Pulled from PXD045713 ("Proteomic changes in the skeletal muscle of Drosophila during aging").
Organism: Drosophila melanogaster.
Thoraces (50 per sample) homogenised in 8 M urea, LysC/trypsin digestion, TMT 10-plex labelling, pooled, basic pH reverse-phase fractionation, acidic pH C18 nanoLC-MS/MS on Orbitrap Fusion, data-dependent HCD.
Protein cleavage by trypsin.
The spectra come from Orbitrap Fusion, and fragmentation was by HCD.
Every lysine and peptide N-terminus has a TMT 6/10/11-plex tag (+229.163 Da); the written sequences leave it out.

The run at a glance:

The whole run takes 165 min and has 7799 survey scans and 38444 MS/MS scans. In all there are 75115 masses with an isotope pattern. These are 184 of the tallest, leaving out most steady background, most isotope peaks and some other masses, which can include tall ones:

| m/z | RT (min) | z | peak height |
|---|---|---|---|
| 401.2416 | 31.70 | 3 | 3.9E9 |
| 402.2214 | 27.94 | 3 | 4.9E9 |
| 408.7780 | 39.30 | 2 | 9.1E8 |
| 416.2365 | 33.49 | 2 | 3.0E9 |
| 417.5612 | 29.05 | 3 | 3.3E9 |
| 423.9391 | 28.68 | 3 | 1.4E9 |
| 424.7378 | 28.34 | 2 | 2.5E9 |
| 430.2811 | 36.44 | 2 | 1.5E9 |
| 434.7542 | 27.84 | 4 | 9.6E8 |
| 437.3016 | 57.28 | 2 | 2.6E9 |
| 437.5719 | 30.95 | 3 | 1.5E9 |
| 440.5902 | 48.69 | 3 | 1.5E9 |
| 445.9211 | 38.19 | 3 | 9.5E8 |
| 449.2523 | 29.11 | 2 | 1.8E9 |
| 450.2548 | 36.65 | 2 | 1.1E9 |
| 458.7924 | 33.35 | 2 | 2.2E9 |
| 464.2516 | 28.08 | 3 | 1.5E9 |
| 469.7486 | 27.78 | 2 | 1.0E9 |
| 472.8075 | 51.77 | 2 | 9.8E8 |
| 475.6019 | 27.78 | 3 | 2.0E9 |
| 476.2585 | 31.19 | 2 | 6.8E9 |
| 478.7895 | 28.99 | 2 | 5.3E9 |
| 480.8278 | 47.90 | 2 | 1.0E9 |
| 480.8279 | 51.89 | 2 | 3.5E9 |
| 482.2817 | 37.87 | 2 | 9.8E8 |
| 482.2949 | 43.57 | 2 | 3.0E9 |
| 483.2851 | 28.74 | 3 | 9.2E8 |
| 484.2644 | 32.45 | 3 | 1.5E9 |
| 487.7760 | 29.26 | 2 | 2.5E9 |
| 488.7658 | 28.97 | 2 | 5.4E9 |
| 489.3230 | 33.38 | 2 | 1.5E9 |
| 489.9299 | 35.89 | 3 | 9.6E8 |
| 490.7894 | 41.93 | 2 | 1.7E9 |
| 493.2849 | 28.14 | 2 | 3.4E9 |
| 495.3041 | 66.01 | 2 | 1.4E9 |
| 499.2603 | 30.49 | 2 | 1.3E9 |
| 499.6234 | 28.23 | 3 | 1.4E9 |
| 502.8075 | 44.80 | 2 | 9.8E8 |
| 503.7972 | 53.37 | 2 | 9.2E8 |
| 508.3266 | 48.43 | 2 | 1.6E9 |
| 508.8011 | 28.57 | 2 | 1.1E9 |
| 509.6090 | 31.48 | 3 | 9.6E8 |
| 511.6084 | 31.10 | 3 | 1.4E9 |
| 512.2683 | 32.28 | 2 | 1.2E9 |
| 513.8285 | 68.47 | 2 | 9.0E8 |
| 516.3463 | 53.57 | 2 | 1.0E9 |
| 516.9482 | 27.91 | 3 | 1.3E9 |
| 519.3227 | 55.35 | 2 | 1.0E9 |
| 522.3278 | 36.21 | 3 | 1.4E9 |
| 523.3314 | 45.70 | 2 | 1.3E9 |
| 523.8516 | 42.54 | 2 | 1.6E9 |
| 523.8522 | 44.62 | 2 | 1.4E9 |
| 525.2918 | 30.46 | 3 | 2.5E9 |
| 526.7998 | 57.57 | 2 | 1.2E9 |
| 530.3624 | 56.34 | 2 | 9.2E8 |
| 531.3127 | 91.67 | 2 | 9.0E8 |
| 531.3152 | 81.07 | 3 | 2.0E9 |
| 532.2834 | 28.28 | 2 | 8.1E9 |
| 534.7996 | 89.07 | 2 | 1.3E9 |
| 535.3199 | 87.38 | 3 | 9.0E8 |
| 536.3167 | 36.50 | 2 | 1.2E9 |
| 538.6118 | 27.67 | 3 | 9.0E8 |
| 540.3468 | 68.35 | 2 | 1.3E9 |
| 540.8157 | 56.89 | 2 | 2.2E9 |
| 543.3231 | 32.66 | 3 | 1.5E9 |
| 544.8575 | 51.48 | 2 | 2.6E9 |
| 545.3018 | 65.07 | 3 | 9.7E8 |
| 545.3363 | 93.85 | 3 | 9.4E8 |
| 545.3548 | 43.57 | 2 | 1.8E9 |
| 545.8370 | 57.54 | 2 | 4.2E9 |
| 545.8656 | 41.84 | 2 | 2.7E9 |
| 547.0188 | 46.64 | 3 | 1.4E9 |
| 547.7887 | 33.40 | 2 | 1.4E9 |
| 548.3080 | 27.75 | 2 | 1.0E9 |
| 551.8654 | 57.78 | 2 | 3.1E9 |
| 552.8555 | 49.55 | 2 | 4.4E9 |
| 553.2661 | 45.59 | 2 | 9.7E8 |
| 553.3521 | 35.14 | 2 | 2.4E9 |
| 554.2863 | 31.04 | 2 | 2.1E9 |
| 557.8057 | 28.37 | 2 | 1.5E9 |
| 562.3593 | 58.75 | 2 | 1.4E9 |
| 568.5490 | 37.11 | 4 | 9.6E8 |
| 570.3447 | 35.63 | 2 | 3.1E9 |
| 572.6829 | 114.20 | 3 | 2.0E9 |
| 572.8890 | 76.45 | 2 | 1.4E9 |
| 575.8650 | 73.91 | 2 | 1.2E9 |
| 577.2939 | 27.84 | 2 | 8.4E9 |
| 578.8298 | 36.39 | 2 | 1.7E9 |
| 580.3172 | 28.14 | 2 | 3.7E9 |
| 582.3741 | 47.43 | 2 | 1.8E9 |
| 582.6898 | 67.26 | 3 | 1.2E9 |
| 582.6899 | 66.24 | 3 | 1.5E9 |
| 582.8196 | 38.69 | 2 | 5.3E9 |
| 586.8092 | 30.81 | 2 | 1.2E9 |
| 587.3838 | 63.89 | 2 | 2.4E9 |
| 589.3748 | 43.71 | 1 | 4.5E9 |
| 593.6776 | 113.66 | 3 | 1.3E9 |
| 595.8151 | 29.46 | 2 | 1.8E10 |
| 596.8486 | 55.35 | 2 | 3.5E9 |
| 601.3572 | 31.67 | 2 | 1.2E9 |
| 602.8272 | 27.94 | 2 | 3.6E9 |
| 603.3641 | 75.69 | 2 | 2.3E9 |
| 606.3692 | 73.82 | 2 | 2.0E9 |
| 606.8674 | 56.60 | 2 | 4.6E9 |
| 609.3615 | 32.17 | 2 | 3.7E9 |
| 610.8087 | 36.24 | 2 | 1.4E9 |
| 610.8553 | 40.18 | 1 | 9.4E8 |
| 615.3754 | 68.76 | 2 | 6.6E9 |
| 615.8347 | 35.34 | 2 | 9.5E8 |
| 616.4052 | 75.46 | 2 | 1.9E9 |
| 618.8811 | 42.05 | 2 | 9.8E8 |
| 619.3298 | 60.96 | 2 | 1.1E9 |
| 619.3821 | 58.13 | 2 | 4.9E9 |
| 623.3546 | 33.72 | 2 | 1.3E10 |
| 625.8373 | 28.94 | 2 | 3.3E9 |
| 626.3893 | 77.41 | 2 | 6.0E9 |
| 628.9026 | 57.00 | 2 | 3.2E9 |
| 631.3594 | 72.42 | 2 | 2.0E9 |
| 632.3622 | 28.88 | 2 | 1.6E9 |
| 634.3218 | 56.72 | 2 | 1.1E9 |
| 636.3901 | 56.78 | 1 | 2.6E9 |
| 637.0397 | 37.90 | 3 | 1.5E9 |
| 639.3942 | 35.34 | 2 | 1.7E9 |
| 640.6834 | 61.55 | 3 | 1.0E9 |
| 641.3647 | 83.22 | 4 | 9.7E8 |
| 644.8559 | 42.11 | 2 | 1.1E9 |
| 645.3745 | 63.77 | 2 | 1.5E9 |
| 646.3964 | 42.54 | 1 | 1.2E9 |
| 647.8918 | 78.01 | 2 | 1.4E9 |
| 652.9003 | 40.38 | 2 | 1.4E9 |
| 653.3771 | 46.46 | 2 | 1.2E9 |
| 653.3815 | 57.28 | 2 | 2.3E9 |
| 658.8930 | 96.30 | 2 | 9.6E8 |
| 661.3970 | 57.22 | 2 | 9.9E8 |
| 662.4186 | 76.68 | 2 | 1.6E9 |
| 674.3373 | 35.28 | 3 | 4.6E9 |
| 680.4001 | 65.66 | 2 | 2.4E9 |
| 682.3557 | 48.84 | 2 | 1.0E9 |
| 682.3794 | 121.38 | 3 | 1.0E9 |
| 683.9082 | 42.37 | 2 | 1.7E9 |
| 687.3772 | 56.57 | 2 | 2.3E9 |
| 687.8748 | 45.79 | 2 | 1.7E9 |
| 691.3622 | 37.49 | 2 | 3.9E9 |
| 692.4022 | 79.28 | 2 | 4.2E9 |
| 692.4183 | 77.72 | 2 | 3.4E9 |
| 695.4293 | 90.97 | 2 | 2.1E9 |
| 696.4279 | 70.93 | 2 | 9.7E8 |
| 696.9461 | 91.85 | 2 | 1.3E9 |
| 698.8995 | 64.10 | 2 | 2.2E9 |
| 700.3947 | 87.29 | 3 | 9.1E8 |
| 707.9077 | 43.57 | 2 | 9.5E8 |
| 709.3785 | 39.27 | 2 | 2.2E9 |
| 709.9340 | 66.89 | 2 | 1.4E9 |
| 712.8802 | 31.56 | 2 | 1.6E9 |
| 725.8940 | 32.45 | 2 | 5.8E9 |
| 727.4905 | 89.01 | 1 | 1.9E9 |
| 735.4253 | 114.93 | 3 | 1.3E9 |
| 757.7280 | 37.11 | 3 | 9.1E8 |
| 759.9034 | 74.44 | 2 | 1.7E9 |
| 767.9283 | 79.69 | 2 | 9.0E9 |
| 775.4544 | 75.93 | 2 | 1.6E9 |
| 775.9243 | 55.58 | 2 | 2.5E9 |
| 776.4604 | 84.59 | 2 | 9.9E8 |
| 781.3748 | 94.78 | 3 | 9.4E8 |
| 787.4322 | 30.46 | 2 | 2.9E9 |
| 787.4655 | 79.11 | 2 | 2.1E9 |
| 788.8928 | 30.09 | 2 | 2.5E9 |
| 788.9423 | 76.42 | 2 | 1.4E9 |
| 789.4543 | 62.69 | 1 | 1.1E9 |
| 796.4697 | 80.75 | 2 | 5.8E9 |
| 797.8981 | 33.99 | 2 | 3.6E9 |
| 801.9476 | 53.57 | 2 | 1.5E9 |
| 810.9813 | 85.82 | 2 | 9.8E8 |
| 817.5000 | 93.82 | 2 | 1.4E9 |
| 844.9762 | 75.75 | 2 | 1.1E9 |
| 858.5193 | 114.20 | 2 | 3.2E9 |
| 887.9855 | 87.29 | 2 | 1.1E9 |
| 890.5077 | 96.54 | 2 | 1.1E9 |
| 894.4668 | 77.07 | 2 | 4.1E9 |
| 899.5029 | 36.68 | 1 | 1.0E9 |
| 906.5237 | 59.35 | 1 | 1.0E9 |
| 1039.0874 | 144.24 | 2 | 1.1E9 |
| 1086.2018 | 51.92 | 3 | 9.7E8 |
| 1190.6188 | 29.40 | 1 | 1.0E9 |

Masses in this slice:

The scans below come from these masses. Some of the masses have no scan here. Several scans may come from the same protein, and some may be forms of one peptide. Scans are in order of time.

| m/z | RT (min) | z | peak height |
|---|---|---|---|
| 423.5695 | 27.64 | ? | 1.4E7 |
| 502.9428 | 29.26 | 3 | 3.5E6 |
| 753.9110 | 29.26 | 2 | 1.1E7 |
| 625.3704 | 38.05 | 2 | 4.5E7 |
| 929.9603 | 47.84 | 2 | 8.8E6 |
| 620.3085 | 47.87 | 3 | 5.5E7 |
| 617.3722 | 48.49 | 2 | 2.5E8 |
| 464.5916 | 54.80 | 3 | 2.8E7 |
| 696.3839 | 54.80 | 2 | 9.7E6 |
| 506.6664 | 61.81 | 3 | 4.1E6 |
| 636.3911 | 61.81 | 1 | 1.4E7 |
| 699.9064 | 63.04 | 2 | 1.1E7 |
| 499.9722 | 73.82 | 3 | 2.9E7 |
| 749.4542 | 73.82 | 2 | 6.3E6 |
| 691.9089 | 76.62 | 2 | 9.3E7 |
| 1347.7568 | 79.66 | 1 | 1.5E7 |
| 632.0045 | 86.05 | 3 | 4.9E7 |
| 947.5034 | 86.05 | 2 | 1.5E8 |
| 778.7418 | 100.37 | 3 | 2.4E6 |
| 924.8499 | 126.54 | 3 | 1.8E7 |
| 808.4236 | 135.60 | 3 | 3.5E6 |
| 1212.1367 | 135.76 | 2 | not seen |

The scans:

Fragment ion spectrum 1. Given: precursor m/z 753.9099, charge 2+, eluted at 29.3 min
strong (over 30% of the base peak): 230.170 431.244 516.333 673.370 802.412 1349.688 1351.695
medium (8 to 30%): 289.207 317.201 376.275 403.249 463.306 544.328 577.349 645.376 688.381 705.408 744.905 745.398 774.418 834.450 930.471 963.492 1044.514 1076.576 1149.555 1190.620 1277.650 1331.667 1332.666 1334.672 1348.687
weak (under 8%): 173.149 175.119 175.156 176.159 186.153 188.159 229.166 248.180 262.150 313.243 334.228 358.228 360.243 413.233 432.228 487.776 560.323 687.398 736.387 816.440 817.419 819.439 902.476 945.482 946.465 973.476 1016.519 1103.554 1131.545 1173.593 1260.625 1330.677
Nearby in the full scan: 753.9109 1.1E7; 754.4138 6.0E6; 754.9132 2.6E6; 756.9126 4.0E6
Fragment matches:
- 230.17: whole tag
- 289.21: a1
- 317.20: b1
- 376.28: y1
- 403.25: a2
- 413.23: b2-H2O
- 431.24: b2
- 463.31: y2
- 516.33: a3
- 544.33: b3
- 560.32: y3-NH3
- 577.35: y3
- 645.38: a4
- 673.37: b4
- 687.40: y4-H2O
- 688.38: y4-NH3
- 705.41: y4
- 744.91: precursor-H2O^2
- 745.40: precursor-NH3^2
- 774.42: a5
- 802.41: b5
- 816.44: y5-H2O
- 817.42: y5-NH3
- 834.45: y5
- 902.48: a6
- 930.47: b6
- 945.48: y6-H2O
- 946.47: y6-NH3
- 963.49: y6
- 1016.52: a7
- 1044.51: b7
- 1076.58: y7
- 1103.55: a8
- 1131.55: b8
- 1173.59: y8-NH3
- 1190.62: y8
Putative IDs:
1) SNIEEQNSK - confident, 99%
Protein: AT02057p (Sgip1, Q6AWD5)

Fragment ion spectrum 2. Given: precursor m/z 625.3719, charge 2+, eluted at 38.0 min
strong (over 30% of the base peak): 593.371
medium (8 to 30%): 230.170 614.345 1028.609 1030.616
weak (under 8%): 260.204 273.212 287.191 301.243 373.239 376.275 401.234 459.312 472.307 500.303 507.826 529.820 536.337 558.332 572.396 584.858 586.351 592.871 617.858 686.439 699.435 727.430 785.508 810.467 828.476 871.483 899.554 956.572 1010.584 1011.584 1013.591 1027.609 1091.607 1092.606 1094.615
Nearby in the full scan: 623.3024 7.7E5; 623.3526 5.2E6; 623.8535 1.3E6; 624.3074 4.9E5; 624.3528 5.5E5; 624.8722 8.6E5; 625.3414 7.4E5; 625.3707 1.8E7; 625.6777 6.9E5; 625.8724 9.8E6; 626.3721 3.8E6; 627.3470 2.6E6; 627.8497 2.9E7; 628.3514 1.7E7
Fragment matches:
- 230.17: whole tag
- 287.19: b1
- 373.24: a2
- 376.28: y1
- 401.23: b2
- 459.31: y2-CH4SO
- 472.31: a3
- 500.30: b3
- 572.40: y3-CH4SO
- 586.35: a4
- 593.37: precursor-CH4SO^2
- 614.35: b4
- 686.44: y4-CH4SO
- 699.44: a5
- 727.43: b5
- 785.51: y5-CH4SO
- 810.47: b6-CH4SO
- 899.55: y6-CH4SO
Putative IDs:
1) GNVNLM(ox)K - confident, 99%
Protein: Glutamate synthase [NADH] (Glts, M9NFH8)

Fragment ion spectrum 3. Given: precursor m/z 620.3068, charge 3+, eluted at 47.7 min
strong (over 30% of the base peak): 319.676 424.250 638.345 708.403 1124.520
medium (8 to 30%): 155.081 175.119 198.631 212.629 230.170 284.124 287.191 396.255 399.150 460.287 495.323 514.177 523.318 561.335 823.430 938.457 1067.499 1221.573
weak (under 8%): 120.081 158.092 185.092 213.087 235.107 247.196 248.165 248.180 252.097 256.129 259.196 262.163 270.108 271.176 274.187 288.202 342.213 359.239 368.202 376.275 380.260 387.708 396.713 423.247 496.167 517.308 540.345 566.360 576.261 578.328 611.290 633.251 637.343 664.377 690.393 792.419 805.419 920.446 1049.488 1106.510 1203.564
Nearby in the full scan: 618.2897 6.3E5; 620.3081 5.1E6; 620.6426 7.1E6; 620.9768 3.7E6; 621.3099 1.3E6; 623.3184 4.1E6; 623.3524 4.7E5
Fragment matches:
- 120.08: immonium F
- 155.08: PG internal
- 158.09: y1-NH3
- 175.12: y1
- 185.09: DP-CO internal
- 212.63: b2^2
- 213.09: DP internal
- 230.17: whole tag
- 259.20: a1
- 262.16: b3^2
- 270.11: DPG internal
- 271.18: y2-NH3
- 284.12: PGE internal
- 287.19: b1
- 288.20: y2
- 319.68: b4^2
- 342.21: y3-NH3
- 359.24: y3
- 368.20: b5^2
- 387.71: b6-H2O^2
- 396.26: a2
- 396.71: b6^2
- 399.15: DPGE internal
- 424.25: b2
- 460.29: y4
- 495.32: a3
- 514.18: PGEDD internal
- 523.32: b3
- 561.34: y5
- 576.26: b9^2
- 611.29: y11^2
- 638.35: b4
- 690.39: y6-H2O
- 708.40: y6
- 792.42: b6
- 805.42: y7-H2O
- 823.43: y7
- 920.45: y8-H2O
- 938.46: y8
- 1049.49: y9-H2O
- 1067.50: y9
- 1106.51: y10-H2O
- 1124.52: y10
- 1203.56: y11-H2O
- 1221.57: y11
Putative IDs:
1) GHVDPGEDDFTTALR - confident, 99%
Protein: Bis(5'-nucleosyl)-tetraphosphatase [asymmetrical] (CG31713, Q4V6G5)

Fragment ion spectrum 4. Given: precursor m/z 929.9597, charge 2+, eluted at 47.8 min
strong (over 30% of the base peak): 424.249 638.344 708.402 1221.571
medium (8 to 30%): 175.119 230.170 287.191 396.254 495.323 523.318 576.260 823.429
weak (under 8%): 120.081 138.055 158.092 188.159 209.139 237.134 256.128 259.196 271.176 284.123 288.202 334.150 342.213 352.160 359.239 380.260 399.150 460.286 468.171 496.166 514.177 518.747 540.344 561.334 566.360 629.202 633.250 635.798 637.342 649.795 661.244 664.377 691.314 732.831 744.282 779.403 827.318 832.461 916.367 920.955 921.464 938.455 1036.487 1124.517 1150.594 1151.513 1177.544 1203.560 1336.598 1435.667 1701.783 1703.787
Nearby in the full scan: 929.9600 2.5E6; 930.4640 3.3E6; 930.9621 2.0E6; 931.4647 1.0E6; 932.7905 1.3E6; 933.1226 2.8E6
The same neutral mass as scan 3, at another charge and at about the same time. Shared peaks include that scan's y3, y4, y5, y6, y7, y8, y10 and y11.
Fragment matches:
- 120.08: immonium F
- 158.09: y1-NH3
- 175.12: y1
- 209.14: HV-CO internal
- 230.17: whole tag
- 237.13: HV internal
- 259.20: a1
- 271.18: y2-NH3
- 284.12: PGE internal
- 287.19: b1
- 288.20: y2
- 342.21: y3-NH3
- 352.16: HVD internal
- 359.24: y3
- 396.25: a2
- 399.15: DPGE internal
- 424.25: b2
- 460.29: y4
- 495.32: a3
- 514.18: PGEDD internal
- 518.75: b8^2
- 523.32: b3
- 561.33: y5
- 576.26: b9^2
- 638.34: b4
- 649.80: b10^2
- 661.24: PGEDDF internal
- 691.31: b11-H2O^2
- 708.40: y6
- 823.43: y7
- 920.96: precursor-H2O^2
- 921.46: b7
- 938.46: y8
- 1036.49: b8
- 1124.52: y10
- 1151.51: b9
- 1203.56: y11-H2O
- 1221.57: y11
- 1336.60: y12
- 1435.67: y13
Putative IDs:
1) GHVDPGEDDFTTALR - confident, 99%
Protein: Bis(5'-nucleosyl)-tetraphosphatase [asymmetrical] (CG31713, Q4V6G5)

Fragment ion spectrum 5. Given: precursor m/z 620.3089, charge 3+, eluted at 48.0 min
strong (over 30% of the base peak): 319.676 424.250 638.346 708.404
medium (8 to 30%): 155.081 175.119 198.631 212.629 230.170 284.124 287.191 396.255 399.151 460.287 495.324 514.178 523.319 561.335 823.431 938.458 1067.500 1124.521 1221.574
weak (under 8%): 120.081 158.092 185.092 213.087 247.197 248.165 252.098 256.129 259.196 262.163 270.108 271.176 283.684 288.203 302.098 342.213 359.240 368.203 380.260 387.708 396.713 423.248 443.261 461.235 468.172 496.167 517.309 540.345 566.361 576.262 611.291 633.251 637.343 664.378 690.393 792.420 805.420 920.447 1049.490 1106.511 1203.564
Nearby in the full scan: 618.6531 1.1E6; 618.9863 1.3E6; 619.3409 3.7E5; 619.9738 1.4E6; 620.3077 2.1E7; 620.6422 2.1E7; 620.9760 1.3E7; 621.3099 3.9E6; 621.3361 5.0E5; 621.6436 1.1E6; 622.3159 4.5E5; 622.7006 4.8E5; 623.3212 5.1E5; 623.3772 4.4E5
The same neutral mass as scan 4, in a different charge state and at about the same time. The peaks in common include that scan's y3, y4, y5, y6, y7, y8, y10 and y11.
Fragment matches:
- 120.08: immonium F
- 155.08: PG internal
- 158.09: y1-NH3
- 175.12: y1
- 185.09: DP-CO internal
- 212.63: b2^2
- 213.09: DP internal
- 230.17: whole tag
- 259.20: a1
- 262.16: b3^2
- 270.11: DPG internal
- 271.18: y2-NH3
- 284.12: PGE internal
- 287.19: b1
- 288.20: y2
- 302.10: GED internal
- 319.68: b4^2
- 342.21: y3-NH3
- 359.24: y3
- 368.20: b5^2
- 387.71: b6-H2O^2
- 396.26: a2
- 396.71: b6^2
- 399.15: DPGE internal
- 424.25: b2
- 443.26: y4-NH3
- 460.29: y4
- 461.24: b7^2
- 495.32: a3
- 514.18: PGEDD internal
- 523.32: b3
- 561.34: y5
- 576.26: b9^2
- 611.29: y11^2
- 638.35: b4
- 690.39: y6-H2O
- 708.40: y6
- 792.42: b6
- 805.42: y7-H2O
- 823.43: y7
- 920.45: y8-H2O
- 938.46: y8
- 1049.49: y9-H2O
- 1067.50: y9
- 1106.51: y10-H2O
- 1124.52: y10
- 1203.56: y11-H2O
- 1221.57: y11
Putative IDs:
1) GHVDPGEDDFTTALR - confident, 99%
Protein: Bis(5'-nucleosyl)-tetraphosphatase [asymmetrical] (CG31713, Q4V6G5)

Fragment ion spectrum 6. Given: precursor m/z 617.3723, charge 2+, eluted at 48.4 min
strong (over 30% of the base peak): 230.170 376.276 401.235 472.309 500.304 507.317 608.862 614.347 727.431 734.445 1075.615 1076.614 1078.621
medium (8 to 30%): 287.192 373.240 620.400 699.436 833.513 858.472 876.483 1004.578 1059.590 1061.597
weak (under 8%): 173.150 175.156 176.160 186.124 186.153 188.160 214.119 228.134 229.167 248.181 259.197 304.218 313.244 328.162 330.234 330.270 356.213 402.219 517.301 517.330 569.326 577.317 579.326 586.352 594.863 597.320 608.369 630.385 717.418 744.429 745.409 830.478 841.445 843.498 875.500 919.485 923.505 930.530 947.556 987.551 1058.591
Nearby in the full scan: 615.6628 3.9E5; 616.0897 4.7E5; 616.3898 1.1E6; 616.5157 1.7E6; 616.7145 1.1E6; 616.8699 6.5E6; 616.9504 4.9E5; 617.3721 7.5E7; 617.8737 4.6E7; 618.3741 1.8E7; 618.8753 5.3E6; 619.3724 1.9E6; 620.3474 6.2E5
Compared with scan 2, the neutral mass is about 16.00 Da lighter. The peaks in common include that scan's b1, b2, b3, b4, b5 and y1.
Fragment matches:
- 186.12: NV-CO internal
- 214.12: NV internal
- 228.13: NL internal
- 230.17: whole tag
- 259.20: a1
- 287.19: b1
- 328.16: NVN internal
- 373.24: a2
- 376.28: y1
- 401.24: b2
- 472.31: a3
- 500.30: b3
- 507.32: y2
- 586.35: a4
- 597.32: b4-NH3
- 608.37: precursor-H2O^2
- 608.86: precursor-NH3^2
- 614.35: b4
- 620.40: y3
- 699.44: a5
- 717.42: y4-NH3
- 727.43: b5
- 734.45: y4
- 830.48: a6
- 833.51: y5
- 841.45: b6-NH3
- 858.47: b6
- 930.53: y6-NH3
- 947.56: y6
Putative IDs:
1) GNVNLMK - confident, 99%
Protein: Glutamate synthase [NADH] (Glts, M9NFH8)

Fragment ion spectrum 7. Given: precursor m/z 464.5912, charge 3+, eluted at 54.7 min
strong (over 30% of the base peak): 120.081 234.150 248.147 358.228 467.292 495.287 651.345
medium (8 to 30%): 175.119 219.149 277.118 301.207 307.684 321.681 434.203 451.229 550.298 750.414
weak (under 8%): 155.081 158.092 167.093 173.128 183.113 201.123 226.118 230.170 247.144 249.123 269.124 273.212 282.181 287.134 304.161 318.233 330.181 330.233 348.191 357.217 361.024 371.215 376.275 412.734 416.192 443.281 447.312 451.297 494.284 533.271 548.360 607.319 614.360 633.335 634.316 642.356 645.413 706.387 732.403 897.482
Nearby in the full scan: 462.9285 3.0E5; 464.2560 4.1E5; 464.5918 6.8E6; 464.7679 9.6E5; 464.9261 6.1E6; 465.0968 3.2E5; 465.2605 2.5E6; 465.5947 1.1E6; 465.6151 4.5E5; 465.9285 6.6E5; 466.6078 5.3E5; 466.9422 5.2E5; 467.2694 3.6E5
Fragment matches:
- 120.08: immonium F
- 158.09: y1-NH3
- 173.13: VT-CO internal
- 175.12: y1
- 183.11: VT-H2O internal
- 201.12: VT internal
- 219.15: FV-CO internal
- 226.12: y3^2
- 230.17: whole tag
- 247.14: FV internal
- 248.15: b3^2
- 249.12: FE-CO internal
- 273.21: a1
- 277.12: FE internal
- 287.13: y2-NH3
- 301.21: b1
- 304.16: y2
- 321.68: b4^2
- 330.18: FVT-H2O internal
- 330.23: a2
- 348.19: FVT internal
- 358.23: b2
- 371.22: b5^2
- 412.73: b6-H2O^2
- 434.20: y3-NH3
- 451.23: y3
- 467.29: a3
- 495.29: b3
- 533.27: y4-NH3
- 550.30: y4
- 614.36: a4
- 633.34: y5-H2O
- 634.32: y5-NH3
- 642.36: b4
- 651.35: y5
- 732.40: y6-H2O
- 750.41: y6
- 897.48: y7
Putative IDs:
1) AGHFVTVFER - confident, 99%
Protein: Glutamate synthase [NADH] (Glts, M9NFH8)

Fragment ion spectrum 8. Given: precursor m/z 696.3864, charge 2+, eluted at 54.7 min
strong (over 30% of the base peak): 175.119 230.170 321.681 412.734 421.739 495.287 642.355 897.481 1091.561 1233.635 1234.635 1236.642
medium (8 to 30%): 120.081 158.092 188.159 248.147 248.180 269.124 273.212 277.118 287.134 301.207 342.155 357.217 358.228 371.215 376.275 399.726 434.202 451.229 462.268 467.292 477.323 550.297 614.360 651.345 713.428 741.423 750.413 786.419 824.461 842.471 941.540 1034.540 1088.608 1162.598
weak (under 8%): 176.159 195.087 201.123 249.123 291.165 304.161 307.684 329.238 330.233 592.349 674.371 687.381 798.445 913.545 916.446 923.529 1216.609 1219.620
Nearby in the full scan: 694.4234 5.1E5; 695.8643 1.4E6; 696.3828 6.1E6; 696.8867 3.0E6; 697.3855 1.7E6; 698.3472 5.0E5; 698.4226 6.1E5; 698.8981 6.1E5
The same neutral mass as scan 7, in a different charge state and at about the same time. The peaks in common include scan 7's b5^2, y1, y2, y3, y4, y5, y6 and y7.
Fragment matches:
- 120.08: immonium F
- 158.09: y1-NH3
- 175.12: y1
- 195.09: GH internal
- 201.12: VT internal
- 230.17: whole tag
- 249.12: FE-CO internal
- 273.21: a1
- 277.12: FE internal
- 287.13: y2-NH3
- 301.21: b1
- 304.16: y2
- 330.23: a2
- 342.16: GHF internal
- 358.23: b2
- 371.22: b5^2
- 412.73: b6-H2O^2
- 421.74: b6^2
- 434.20: y3-NH3
- 451.23: y3
- 462.27: b7-H2O^2
- 467.29: a3
- 495.29: b3
- 550.30: y4
- 614.36: a4
- 642.36: b4
- 651.35: y5
- 687.38: precursor-H2O^2
- 713.43: a5
- 741.42: b5
- 750.41: y6
- 824.46: b6-H2O
- 842.47: b6
- 897.48: y7
- 913.55: a7
- 923.53: b7-H2O
- 941.54: b7
- 1034.54: y8
- 1088.61: b8
- 1091.56: y9
Putative IDs:
1) AGHFVTVFER - confident, 99%
Protein: Glutamate synthase [NADH] (Glts, M9NFH8)

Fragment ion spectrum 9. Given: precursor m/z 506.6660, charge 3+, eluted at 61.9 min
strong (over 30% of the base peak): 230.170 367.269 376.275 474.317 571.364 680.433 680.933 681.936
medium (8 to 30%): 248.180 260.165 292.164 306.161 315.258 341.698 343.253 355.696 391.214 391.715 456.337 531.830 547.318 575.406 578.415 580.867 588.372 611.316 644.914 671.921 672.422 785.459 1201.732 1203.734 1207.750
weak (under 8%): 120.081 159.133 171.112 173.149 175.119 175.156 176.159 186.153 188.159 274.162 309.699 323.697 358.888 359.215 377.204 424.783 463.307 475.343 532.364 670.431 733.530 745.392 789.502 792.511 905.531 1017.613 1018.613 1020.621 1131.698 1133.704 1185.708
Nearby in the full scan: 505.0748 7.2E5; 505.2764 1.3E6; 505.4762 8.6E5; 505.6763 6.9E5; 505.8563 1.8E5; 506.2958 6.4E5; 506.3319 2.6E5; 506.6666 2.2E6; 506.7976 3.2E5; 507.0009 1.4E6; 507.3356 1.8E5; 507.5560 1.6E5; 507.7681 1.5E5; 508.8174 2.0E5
Fragment matches:
- 230.17: whole tag
- 315.26: a1
- 343.25: b1
- 367.27: y2^2
- 376.28: y1
- 424.78: y3^2
- 456.34: b2
- 474.32: y4^2
- 531.83: y5^2
- 571.36: b3
- 588.37: y6^2
- 670.43: b4
- 733.53: y2
- 785.46: b5
Putative IDs:
1) LLDVDKK - confident, 99%
Protein: Serine/threonine-protein kinase mTor (mTor, Q9VK45)

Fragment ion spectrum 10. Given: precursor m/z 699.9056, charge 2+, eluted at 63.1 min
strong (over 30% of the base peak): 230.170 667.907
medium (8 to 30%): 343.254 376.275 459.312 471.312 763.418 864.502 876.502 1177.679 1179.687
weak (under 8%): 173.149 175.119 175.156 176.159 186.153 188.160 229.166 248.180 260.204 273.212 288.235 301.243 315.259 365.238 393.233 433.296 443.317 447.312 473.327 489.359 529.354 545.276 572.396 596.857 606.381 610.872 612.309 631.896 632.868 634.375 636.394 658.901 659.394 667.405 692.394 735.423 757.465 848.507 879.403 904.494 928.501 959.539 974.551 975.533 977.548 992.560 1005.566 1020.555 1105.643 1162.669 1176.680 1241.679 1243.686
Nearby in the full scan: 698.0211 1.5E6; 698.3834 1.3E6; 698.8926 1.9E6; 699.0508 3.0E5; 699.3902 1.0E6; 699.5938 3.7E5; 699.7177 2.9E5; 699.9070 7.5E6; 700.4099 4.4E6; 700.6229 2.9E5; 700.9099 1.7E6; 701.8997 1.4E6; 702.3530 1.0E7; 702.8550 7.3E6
Fragment matches:
- 230.17: whole tag
- 315.26: a1
- 343.25: b1
- 376.28: y1
- 443.32: a2
- 459.31: y2-CH4SO
- 471.31: b2
- 572.40: y3-CH4SO
- 606.38: a3
- 634.38: b3
- 636.39: y3
- 667.91: precursor-CH4SO^2
- 735.42: a4
- 763.42: b4
- 848.51: a5
- 864.50: y5-CH4SO
- 876.50: b5
- 928.50: y5
- 959.54: b6-CH4SO
- 992.56: y6-CH4SO
Putative IDs:
1) LQYELM(ox)K - confident, 98%
Protein: RE74917p (tobi, Q9VBR6)

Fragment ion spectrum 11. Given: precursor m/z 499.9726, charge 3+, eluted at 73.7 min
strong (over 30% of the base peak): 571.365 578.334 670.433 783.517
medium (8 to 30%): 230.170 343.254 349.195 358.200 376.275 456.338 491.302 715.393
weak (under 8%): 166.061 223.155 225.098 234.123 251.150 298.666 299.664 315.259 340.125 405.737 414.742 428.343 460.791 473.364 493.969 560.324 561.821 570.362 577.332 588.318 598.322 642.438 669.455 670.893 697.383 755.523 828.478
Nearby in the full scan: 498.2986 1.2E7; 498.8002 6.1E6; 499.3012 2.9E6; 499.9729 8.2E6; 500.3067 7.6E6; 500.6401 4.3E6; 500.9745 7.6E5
Fragment matches:
- 223.16: LH-CO internal
- 225.10: HS internal
- 230.17: whole tag
- 251.15: LH internal
- 315.26: a1
- 340.13: HSD internal
- 343.25: b1
- 349.20: y4-H2O^2
- 358.20: y4^2
- 376.28: y1
- 405.74: y5-H2O^2
- 414.74: y5^2
- 428.34: a2
- 456.34: b2
- 460.79: b6^2
- 491.30: y2
- 493.97: precursor-H2O^3
- 560.32: y3-H2O
- 561.82: b8^2
- 571.37: b3
- 578.33: y3
- 642.44: a4
- 670.43: b4
- 697.38: y4-H2O
- 715.39: y4
- 755.52: a5
- 783.52: b5
- 828.48: y5
Putative IDs:
1) LIDVLHSDK - confident, 99%
Protein: Cyclin-dependent kinase 5 homolog (Cdk5, P48609)

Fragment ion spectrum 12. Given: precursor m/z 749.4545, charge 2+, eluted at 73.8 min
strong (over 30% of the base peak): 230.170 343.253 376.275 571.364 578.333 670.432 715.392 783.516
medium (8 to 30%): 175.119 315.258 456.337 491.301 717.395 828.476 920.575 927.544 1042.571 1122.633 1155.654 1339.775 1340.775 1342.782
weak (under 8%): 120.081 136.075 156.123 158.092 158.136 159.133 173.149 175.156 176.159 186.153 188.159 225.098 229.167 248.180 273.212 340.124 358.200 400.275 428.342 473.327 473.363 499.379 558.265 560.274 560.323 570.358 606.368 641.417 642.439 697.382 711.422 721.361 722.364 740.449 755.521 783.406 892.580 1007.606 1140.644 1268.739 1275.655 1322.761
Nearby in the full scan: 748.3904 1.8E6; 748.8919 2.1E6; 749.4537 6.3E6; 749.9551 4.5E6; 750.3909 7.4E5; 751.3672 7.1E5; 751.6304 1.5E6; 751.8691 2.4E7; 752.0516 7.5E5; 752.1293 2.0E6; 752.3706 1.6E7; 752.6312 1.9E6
Same neutral mass as scan 11, at another charge and at about the same time. Recurring here: that scan's b4, b5, y1, y2, y3, y4, y4^2 and y5.
Fragment matches:
- 225.10: HS internal
- 230.17: whole tag
- 315.26: a1
- 340.12: HSD internal
- 343.25: b1
- 358.20: y4^2
- 376.28: y1
- 428.34: a2
- 456.34: b2
- 491.30: y2
- 560.32: y3-H2O
- 571.36: b3
- 578.33: y3
- 642.44: a4
- 670.43: b4
- 697.38: y4-H2O
- 715.39: y4
- 740.45: precursor-H2O^2
- 755.52: a5
- 783.52: b5
- 828.48: y5
- 892.58: a6
- 920.58: b6
- 927.54: y6
- 1007.61: b7
- 1042.57: y7
- 1122.63: b8
- 1155.65: y8
Putative IDs:
1) LIDVLHSDK - confident, 99%
Protein: Cyclin-dependent kinase 5 homolog (Cdk5, P48609)

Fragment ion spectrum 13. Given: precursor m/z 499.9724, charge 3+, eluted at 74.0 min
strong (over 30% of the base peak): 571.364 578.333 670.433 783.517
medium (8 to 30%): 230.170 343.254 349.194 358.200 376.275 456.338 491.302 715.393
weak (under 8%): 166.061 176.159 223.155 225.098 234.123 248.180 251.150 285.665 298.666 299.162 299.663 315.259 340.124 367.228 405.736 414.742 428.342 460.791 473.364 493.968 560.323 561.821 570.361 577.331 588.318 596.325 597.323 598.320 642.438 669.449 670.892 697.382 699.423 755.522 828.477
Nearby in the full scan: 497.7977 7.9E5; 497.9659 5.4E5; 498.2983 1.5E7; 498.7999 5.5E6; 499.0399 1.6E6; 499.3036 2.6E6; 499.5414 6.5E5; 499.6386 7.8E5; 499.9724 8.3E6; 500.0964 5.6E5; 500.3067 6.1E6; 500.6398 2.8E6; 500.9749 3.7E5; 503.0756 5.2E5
The same precursor as scan 11 and at about the same time. Recurring here: scan 11's b8^2, y1, y2, y3, y4, y4^2, y5 and y5^2.
Fragment matches:
- 223.16: LH-CO internal
- 225.10: HS internal
- 230.17: whole tag
- 251.15: LH internal
- 315.26: a1
- 340.12: HSD internal
- 343.25: b1
- 349.19: y4-H2O^2
- 358.20: y4^2
- 376.28: y1
- 405.74: y5-H2O^2
- 414.74: y5^2
- 428.34: a2
- 456.34: b2
- 460.79: b6^2
- 491.30: y2
- 493.97: precursor-H2O^3
- 560.32: y3-H2O
- 561.82: b8^2
- 571.36: b3
- 578.33: y3
- 642.44: a4
- 670.43: b4
- 697.38: y4-H2O
- 715.39: y4
- 755.52: a5
- 783.52: b5
- 828.48: y5
Putative IDs:
1) LIDVLHSDK - confident, 99%
Protein: Cyclin-dependent kinase 5 homolog (Cdk5, P48609)

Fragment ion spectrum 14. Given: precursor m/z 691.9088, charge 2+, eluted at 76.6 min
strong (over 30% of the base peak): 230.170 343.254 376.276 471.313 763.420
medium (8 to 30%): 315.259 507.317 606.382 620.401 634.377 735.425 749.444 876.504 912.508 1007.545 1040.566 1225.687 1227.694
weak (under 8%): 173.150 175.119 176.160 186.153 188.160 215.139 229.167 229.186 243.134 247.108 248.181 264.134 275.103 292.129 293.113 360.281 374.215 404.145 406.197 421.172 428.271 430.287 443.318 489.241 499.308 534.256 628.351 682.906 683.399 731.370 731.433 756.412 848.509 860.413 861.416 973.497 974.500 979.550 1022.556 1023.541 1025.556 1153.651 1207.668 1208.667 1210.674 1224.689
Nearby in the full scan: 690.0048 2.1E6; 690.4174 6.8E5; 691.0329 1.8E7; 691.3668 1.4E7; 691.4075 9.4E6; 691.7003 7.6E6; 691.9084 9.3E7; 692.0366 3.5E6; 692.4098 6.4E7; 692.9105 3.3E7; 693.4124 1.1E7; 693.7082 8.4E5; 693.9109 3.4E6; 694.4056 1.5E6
Against scan 10, this peptide measures about 15.99 Da lighter. Shared peaks include scan 10's b1, b2, b3, b4, b5 and y1. Moved by the same mass: that scan's y3 to 620.40, y5 to 912.51.
Fragment matches:
- 215.14: EL-CO internal
- 230.17: whole tag
- 243.13: EL internal
- 264.13: QY-CO internal
- 275.10: YE-H2O internal
- 292.13: QY internal
- 293.11: YE internal
- 315.26: a1
- 343.25: b1
- 376.28: y1
- 406.20: YEL internal
- 421.17: QYE internal
- 443.32: a2
- 471.31: b2
- 507.32: y2
- 534.26: QYEL internal
- 606.38: a3
- 620.40: y3
- 634.38: b3
- 682.91: precursor-H2O^2
- 683.40: precursor-NH3^2
- 731.43: y4-H2O
- 735.43: a4
- 749.44: y4
- 763.42: b4
- 848.51: a5
- 876.50: b5
- 912.51: y5
- 979.55: a6
- 1007.55: b6
- 1022.56: y6-H2O
- 1023.54: y6-NH3
- 1040.57: y6
Putative IDs:
1) LQYELMK - confident, 99%
Protein: RE74917p (tobi, Q9VBR6)

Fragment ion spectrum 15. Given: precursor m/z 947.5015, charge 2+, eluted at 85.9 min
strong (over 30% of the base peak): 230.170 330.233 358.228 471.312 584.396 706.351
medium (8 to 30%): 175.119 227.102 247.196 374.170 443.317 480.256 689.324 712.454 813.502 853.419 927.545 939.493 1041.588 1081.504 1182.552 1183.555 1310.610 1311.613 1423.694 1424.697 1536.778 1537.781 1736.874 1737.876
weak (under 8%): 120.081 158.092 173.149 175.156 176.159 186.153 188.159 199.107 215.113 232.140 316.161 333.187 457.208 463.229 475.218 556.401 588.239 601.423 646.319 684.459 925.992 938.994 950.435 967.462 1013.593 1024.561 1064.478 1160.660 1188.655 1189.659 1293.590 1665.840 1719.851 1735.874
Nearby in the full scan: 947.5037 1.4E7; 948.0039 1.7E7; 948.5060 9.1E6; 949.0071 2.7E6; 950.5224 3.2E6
Fragment matches:
- 120.08: immonium F
- 158.09: y1-NH3
- 175.12: y1
- 199.11: PE-CO internal
- 215.11: y2-NH3
- 227.10: PE internal
- 230.17: whole tag
- 232.14: y2
- 316.16: y3-NH3
- 330.23: a1
- 333.19: y3
- 358.23: b1
- 374.17: FPE internal
- 443.32: a2
- 463.23: y4-NH3
- 471.31: b2
- 475.22: PEFT internal
- 480.26: y4
- 556.40: a3
- 584.40: b3
- 684.46: a4
- 689.32: y6-NH3
- 706.35: y6
- 712.45: b4
- 813.50: b5
- 853.42: y7
- 927.55: b6
- 938.99: precursor-NH3^2
- 950.44: y8-NH3
- 967.46: y8
- 1013.59: a7
- 1024.56: b7-NH3
- 1041.59: b7
- 1064.48: y9-NH3
- 1081.50: y9
- 1160.66: a8
- 1182.55: y10
- 1183.56: y10+i
- 1188.66: b8
- 1189.66: b8+i
- 1293.59: y11-NH3
- 1310.61: y11
- 1311.61: y11+i
- 1423.69: y12
- 1424.70: y12+i
- 1536.78: y13
- 1537.78: y13+i
Putative IDs:
1) QLLQTNNFPEFTGR - confident, 99%
Protein: Glutamate synthase [NADH] (Glts, M9NFH8)

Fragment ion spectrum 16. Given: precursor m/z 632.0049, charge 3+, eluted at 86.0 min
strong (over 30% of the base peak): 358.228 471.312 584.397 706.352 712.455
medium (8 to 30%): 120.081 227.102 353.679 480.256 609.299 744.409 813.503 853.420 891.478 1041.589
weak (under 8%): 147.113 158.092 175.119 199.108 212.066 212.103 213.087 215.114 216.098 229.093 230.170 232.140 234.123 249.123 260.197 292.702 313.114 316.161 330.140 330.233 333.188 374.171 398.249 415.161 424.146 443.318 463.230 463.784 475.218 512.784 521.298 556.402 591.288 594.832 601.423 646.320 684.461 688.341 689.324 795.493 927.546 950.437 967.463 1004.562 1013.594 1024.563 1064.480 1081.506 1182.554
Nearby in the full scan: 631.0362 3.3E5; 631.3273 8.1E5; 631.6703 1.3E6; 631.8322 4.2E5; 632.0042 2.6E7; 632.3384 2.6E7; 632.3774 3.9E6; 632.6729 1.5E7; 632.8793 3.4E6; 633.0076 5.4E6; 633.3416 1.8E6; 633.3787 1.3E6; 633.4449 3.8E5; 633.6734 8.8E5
Same neutral mass as scan 15, at another charge and at about the same time. Shared peaks include that scan's y2, y3, y4, y6, y7, y8, y9 and y10.
Fragment matches:
- 120.08: immonium F
- 158.09: y1-NH3
- 175.12: y1
- 199.11: PE-CO internal
- 215.11: y2-NH3
- 216.10: TN internal
- 227.10: PE internal
- 229.09: NN internal
- 230.17: whole tag
- 232.14: y2
- 249.12: FT internal
- 316.16: y3-NH3
- 330.14: TNN internal
- 330.23: a1
- 333.19: y3
- 353.68: y6^2
- 358.23: b1
- 374.17: FPE internal
- 443.32: a2
- 463.23: y4-NH3
- 471.31: b2
- 475.22: PEFT internal
- 480.26: y4
- 556.40: a3
- 584.40: b3
- 591.29: y5-H2O
- 609.30: y5
- 684.46: a4
- 688.34: y6-H2O
- 689.32: y6-NH3
- 706.35: y6
- 712.46: b4
- 795.49: b5-H2O
- 813.50: b5
- 853.42: y7
- 927.55: b6
- 950.44: y8-NH3
- 967.46: y8
- 1013.59: a7
- 1024.56: b7-NH3
- 1041.59: b7
- 1064.48: y9-NH3
- 1081.51: y9
- 1182.55: y10
Putative IDs:
1) QLLQTNNFPEFTGR - confident, 99%
Protein: Glutamate synthase [NADH] (Glts, M9NFH8)

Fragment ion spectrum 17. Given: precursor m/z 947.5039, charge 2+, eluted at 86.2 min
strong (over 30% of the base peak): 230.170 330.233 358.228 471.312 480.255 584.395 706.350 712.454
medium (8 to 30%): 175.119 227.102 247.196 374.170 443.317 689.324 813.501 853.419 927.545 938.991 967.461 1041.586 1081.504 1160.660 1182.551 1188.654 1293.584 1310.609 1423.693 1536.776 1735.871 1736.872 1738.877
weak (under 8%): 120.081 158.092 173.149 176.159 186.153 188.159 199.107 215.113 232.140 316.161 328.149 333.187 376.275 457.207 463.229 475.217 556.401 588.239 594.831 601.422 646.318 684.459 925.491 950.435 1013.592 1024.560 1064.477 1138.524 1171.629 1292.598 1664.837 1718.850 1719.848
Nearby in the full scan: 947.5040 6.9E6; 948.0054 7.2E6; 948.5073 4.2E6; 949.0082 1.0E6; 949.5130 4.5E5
Same neutral mass as scan 16, at another charge and at about the same time. Shared peaks include scan 16's y2, y3, y4, y6, y7, y8, y9 and y10.
Fragment matches:
- 120.08: immonium F
- 158.09: y1-NH3
- 175.12: y1
- 199.11: PE-CO internal
- 215.11: y2-NH3
- 227.10: PE internal
- 230.17: whole tag
- 232.14: y2
- 316.16: y3-NH3
- 330.23: a1
- 333.19: y3
- 358.23: b1
- 374.17: FPE internal
- 443.32: a2
- 463.23: y4-NH3
- 471.31: b2
- 475.22: PEFT internal
- 480.26: y4
- 556.40: a3
- 584.40: b3
- 684.46: a4
- 689.32: y6-NH3
- 706.35: y6
- 712.45: b4
- 813.50: b5
- 853.42: y7
- 927.55: b6
- 938.99: precursor-NH3^2
- 950.44: y8-NH3
- 967.46: y8
- 1013.59: a7
- 1024.56: b7-NH3
- 1041.59: b7
- 1064.48: y9-NH3
- 1081.50: y9
- 1160.66: a8
- 1171.63: b8-NH3
- 1182.55: y10
- 1188.65: b8
- 1292.60: y11-H2O
- 1293.58: y11-NH3
- 1310.61: y11
- 1423.69: y12
- 1536.78: y13
Putative IDs:
1) QLLQTNNFPEFTGR - confident, 99%
Protein: Glutamate synthase [NADH] (Glts, M9NFH8)

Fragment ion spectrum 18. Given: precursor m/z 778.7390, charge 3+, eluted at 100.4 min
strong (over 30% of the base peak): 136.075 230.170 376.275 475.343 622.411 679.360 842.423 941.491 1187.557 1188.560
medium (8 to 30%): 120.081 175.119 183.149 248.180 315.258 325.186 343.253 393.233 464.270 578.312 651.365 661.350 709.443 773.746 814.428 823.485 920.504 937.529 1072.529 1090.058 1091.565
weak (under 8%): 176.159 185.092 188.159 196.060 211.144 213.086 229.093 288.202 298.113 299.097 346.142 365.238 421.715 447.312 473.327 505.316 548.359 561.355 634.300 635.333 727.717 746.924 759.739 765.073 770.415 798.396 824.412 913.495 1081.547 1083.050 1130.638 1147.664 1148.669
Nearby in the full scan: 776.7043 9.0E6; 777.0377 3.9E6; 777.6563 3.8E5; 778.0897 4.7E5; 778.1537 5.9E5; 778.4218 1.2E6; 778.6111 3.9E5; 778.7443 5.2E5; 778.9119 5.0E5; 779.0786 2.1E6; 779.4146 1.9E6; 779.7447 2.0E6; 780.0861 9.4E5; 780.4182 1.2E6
Fragment matches:
- 120.08: immonium F
- 136.08: immonium Y
- 183.15: PI-CO internal
- 185.09: DP-CO internal
- 211.14: PI internal
- 213.09: DP internal
- 229.09: NN internal
- 230.17: whole tag
- 325.19: PIN internal
- 346.14: VMD internal
- 365.24: a1
- 376.28: y1
- 393.23: b1
- 464.27: b2
- 475.34: y2
- 578.31: b3
- 622.41: y3
- 651.37: a4
- 661.35: b4-H2O
- 679.36: b4
- 709.44: y4
- 814.43: a5
- 823.49: y5
- 824.41: b5-H2O
- 842.42: b5
- 913.50: a6
- 920.50: y6-NH3
- 937.53: y6
- 941.49: b6
- 1072.53: b7
- 1130.64: y8-NH3
- 1147.66: y8
- 1148.67: y8+i
- 1187.56: b8
- 1188.56: b8+i
Putative IDs:
1) YANTYVMDPINNSFVK - fairly confident, 90%
Protein: Mitochondrial potassium channel ATP-binding subunit (Dmel\CG1824, Q9VYL5)

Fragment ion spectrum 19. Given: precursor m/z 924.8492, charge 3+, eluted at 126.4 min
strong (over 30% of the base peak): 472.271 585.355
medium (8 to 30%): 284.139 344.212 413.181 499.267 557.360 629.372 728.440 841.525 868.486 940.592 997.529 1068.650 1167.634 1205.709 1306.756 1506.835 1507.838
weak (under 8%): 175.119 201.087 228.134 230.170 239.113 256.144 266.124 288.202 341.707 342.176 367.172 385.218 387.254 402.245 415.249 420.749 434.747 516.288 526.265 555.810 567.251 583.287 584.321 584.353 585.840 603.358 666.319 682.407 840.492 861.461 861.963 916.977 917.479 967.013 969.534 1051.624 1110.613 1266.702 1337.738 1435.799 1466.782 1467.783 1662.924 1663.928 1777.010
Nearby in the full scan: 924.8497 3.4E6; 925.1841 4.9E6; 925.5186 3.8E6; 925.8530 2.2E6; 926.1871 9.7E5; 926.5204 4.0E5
Fragment matches:
- 175.12: y1
- 201.09: AE internal
- 228.13: QV internal
- 230.17: whole tag
- 239.11: TH internal
- 256.14: PW-CO internal
- 266.12: HQ internal
- 284.14: PW internal
- 288.20: y2
- 342.18: LNN internal
- 344.21: b1
- 367.17: THQ internal
- 385.22: y3-NH3
- 387.25: a2
- 402.25: y3
- 413.18: PWE internal
- 415.25: b2
- 472.27: b3
- 516.29: y4
- 526.27: LPWE internal
- 557.36: a4
- 583.29: PWELG internal
- 585.36: b4
- 603.36: y10^2
- 629.37: y5
- 682.41: b5
- 728.44: y6
- 840.49: a6
- 841.53: y7
- 868.49: b6
- 916.98: b15^2
- 917.48: b15^2+i
- 940.59: y8
- 969.53: a7
- 997.53: b7
- 1051.62: y9-NH3
- 1068.65: y9
- 1110.61: b8
- 1167.63: b9
- 1205.71: y10
- 1266.70: b10
- 1306.76: y11
- 1337.74: b11
- 1435.80: y12
- 1466.78: b12
- 1467.78: b12+i
- 1506.84: y13
- 1507.84: y13+i
- 1662.92: y15
- 1663.93: y15+i
Putative IDs:
1) NAGLPWELGVAETHQVLVLNNLR - confident, 99%
Protein: Glutamate synthase [NADH] (Glts, M9NFH8)

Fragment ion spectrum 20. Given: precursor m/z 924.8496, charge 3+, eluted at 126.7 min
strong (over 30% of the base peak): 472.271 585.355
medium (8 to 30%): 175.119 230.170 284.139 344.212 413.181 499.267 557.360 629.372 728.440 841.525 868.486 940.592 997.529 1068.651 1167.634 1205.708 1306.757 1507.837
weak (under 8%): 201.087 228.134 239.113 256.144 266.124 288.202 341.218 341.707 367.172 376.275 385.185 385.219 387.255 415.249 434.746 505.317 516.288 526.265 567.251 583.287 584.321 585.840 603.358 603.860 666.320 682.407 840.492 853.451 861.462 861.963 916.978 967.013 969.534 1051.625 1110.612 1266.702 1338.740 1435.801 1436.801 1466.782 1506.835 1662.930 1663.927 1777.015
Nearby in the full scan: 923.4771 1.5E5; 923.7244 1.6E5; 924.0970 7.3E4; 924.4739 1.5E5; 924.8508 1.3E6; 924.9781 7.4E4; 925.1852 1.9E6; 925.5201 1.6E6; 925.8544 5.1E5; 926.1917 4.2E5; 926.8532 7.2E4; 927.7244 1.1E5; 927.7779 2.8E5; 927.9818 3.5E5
The same precursor as scan 19 and at about the same time. Shared peaks include that scan's y8, y9, y10, y10^2, y11, y12, y13 and y15.
Fragment matches:
- 175.12: y1
- 201.09: AE internal
- 228.13: QV internal
- 230.17: whole tag
- 239.11: TH internal
- 256.14: PW-CO internal
- 266.12: HQ internal
- 284.14: PW internal
- 288.20: y2
- 341.22: QVL internal
- 344.21: b1
- 367.17: THQ internal
- 385.22: y3-NH3
- 387.26: a2
- 413.18: PWE internal
- 415.25: b2
- 472.27: b3
- 499.27: y4-NH3
- 516.29: y4
- 526.27: LPWE internal
- 557.36: a4
- 583.29: PWELG internal
- 585.36: b4
- 603.36: y10^2
- 603.86: y10^2+i
- 629.37: y5
- 682.41: b5
- 728.44: y6
- 840.49: a6
- 841.53: y7
- 868.49: b6
- 916.98: b15^2
- 940.59: y8
- 969.53: a7
- 997.53: b7
- 1051.63: y9-NH3
- 1068.65: y9
- 1110.61: b8
- 1167.63: b9
- 1205.71: y10
- 1266.70: b10
- 1306.76: y11
- 1435.80: y12
- 1436.80: y12+i
- 1466.78: b12
- 1506.84: y13
- 1507.84: y13+i
- 1662.93: y15
- 1663.93: y15+i
Putative IDs:
1) NAGLPWELGVAETHQVLVLNNLR - confident, 99%
Protein: Glutamate synthase [NADH] (Glts, M9NFH8)

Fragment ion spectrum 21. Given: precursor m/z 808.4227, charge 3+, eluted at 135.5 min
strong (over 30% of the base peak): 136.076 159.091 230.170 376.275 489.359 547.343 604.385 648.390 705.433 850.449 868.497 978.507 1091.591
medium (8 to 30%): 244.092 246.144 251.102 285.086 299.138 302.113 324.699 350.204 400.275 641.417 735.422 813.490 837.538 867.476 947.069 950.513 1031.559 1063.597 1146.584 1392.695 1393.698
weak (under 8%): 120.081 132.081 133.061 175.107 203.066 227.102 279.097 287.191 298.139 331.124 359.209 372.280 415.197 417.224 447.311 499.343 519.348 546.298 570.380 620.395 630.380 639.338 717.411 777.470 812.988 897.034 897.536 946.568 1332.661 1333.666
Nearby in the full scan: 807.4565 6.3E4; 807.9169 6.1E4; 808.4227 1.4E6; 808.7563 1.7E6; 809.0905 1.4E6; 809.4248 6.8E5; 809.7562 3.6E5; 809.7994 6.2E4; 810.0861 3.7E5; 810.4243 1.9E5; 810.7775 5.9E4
Fragment matches:
- 120.08: immonium F
- 136.08: immonium Y
- 159.09: immonium W
- 203.07: SD internal
- 230.17: whole tag
- 244.09: DQ internal
- 251.10: DY-CO internal
- 279.10: DY internal
- 287.19: b1
- 302.11: WD internal
- 331.12: SDQ internal
- 372.28: a2
- 376.28: y1
- 400.28: b2
- 415.20: LWD internal
- 489.36: y2
- 519.35: a3
- 547.34: b3
- 604.39: y3
- 620.40: a4
- 630.38: b4-H2O
- 648.39: b4
- 705.43: y4
- 717.41: b5-H2O
- 735.42: b5
- 850.45: b6
- 868.50: y5
- 950.51: a7
- 978.51: b7
- 1031.56: y6
- 1063.60: a8
- 1091.59: b8
- 1146.58: y7
- 1332.66: y8
- 1333.67: y8+i
- 1392.70: b10
- 1393.70: b10+i
Putative IDs:
1) GLFTSDQLWDYYTDLK - confident, 99%
Protein: Glutamate synthase [NADH] (Glts, M9NFH8)

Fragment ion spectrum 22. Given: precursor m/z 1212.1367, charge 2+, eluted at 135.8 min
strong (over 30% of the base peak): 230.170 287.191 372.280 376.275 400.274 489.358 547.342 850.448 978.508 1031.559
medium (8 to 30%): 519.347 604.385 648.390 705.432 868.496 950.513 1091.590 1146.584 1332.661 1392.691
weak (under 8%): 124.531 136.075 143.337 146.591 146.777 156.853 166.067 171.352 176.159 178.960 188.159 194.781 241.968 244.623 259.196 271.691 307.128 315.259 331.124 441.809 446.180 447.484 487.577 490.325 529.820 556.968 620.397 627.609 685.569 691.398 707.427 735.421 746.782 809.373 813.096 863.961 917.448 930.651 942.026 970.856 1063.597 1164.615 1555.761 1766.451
The same neutral mass as scan 21, in a different charge state and at about the same time. Recurring here: scan 21's y1, y2, y3, y4, y5, y6, y7 and y8.
Fragment matches:
- 136.08: immonium Y
- 230.17: whole tag
- 259.20: a1
- 287.19: b1
- 331.12: SDQ internal
- 372.28: a2
- 376.28: y1
- 400.27: b2
- 489.36: y2
- 519.35: a3
- 547.34: b3
- 604.39: y3
- 620.40: a4
- 648.39: b4
- 705.43: y4
- 707.43: a5
- 735.42: b5
- 850.45: b6
- 868.50: y5
- 950.51: a7
- 978.51: b7
- 1031.56: y6
- 1063.60: a8
- 1091.59: b8
- 1146.58: y7
- 1332.66: y8
- 1392.69: b10
- 1555.76: b11
Putative IDs:
1) GLFTSDQLWDYYTDLK - fairly confident, 90%
Protein: Glutamate synthase [NADH] (Glts, M9NFH8)

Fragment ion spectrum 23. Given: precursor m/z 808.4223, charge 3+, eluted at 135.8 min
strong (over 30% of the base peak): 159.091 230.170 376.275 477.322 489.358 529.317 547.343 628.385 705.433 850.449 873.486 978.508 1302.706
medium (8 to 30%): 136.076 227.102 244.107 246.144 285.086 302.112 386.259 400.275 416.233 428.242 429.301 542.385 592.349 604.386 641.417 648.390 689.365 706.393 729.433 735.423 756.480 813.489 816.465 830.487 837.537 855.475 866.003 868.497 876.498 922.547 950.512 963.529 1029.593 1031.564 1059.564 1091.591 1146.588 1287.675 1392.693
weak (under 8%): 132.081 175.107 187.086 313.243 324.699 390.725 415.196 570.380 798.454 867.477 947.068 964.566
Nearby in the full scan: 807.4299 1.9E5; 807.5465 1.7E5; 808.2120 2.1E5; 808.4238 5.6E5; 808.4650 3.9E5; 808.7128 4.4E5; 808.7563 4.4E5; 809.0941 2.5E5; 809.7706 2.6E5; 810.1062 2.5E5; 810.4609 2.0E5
Same precursor as scan 21 and at about the same time. Shared peaks include that scan's b10, y1, y2, y3, y4, y5, y6 and y7.
Fragment matches:
- 136.08: immonium Y
- 159.09: immonium W
- 230.17: whole tag
- 302.11: WD internal
- 376.28: y1
- 400.28: b2
- 415.20: LWD internal
- 489.36: y2
- 547.34: b3
- 604.39: y3
- 648.39: b4
- 705.43: y4
- 735.42: b5
- 850.45: b6
- 868.50: y5
- 950.51: a7
- 978.51: b7
- 1031.56: y6
- 1091.59: b8
- 1146.59: y7
- 1392.69: b10
Putative IDs:
1) GLFTSDQLWDYYTDLK - confident, 99%
Protein: Glutamate synthase [NADH] (Glts, M9NFH8)

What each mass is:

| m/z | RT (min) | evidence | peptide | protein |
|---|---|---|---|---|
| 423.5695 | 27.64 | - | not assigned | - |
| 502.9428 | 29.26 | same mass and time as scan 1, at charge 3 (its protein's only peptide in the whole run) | SNIEEQNSK | Sgip1 (rests on one peptide) |
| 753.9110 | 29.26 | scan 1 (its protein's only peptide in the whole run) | SNIEEQNSK | Sgip1 (rests on one peptide) |
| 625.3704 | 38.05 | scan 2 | GNVNLM(ox)K | Glts |
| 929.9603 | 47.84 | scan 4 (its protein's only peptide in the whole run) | GHVDPGEDDFTTALR | Bis(5'-nucleosyl)-tetraphosphatase [asymmetrical] (Q4V6G5) (rests on one peptide) |
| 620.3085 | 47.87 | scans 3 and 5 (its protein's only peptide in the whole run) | GHVDPGEDDFTTALR | Bis(5'-nucleosyl)-tetraphosphatase [asymmetrical] (Q4V6G5) (rests on one peptide) |
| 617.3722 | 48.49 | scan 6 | GNVNLMK | Glts |
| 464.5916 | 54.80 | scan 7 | AGHFVTVFER | Glts |
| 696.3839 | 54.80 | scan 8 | AGHFVTVFER | Glts |
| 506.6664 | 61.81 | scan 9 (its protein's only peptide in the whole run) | LLDVDKK | mTor (rests on one peptide) |
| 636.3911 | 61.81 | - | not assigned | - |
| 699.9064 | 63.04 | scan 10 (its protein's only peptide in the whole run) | LQYELM(ox)K | tobi (rests on one peptide) |
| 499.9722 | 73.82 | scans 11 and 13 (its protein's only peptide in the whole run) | LIDVLHSDK | Cdk5 (rests on one peptide) |
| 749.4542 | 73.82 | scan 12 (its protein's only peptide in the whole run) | LIDVLHSDK | Cdk5 (rests on one peptide) |
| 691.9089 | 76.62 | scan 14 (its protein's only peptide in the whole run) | LQYELMK | tobi (rests on one peptide) |
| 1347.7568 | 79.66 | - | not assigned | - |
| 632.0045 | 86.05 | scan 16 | QLLQTNNFPEFTGR | Glts |
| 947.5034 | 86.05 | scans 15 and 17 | QLLQTNNFPEFTGR | Glts |
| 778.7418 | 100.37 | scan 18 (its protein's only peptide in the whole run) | YANTYVMDPINNSFVK | Mitochondrial potassium channel ATP-binding subunit (Q9VYL5) (rests on one peptide) |
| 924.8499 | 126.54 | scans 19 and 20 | NAGLPWELGVAETHQVLVLNNLR | Glts |
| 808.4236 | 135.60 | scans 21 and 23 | GLFTSDQLWDYYTDLK | Glts |
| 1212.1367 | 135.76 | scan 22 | GLFTSDQLWDYYTDLK | Glts |

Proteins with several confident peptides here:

- Scans 2, 6, 7, 8, 15, 16, 17, 19, 20, 21, 22 and 23: 5 peptides of Glutamate synthase [NADH] (Glts, M9NFH8). These scans cover residues 265-280, 323-329, 1141-1163, 1706-1719 and 1789-1798 of its 2115 residues.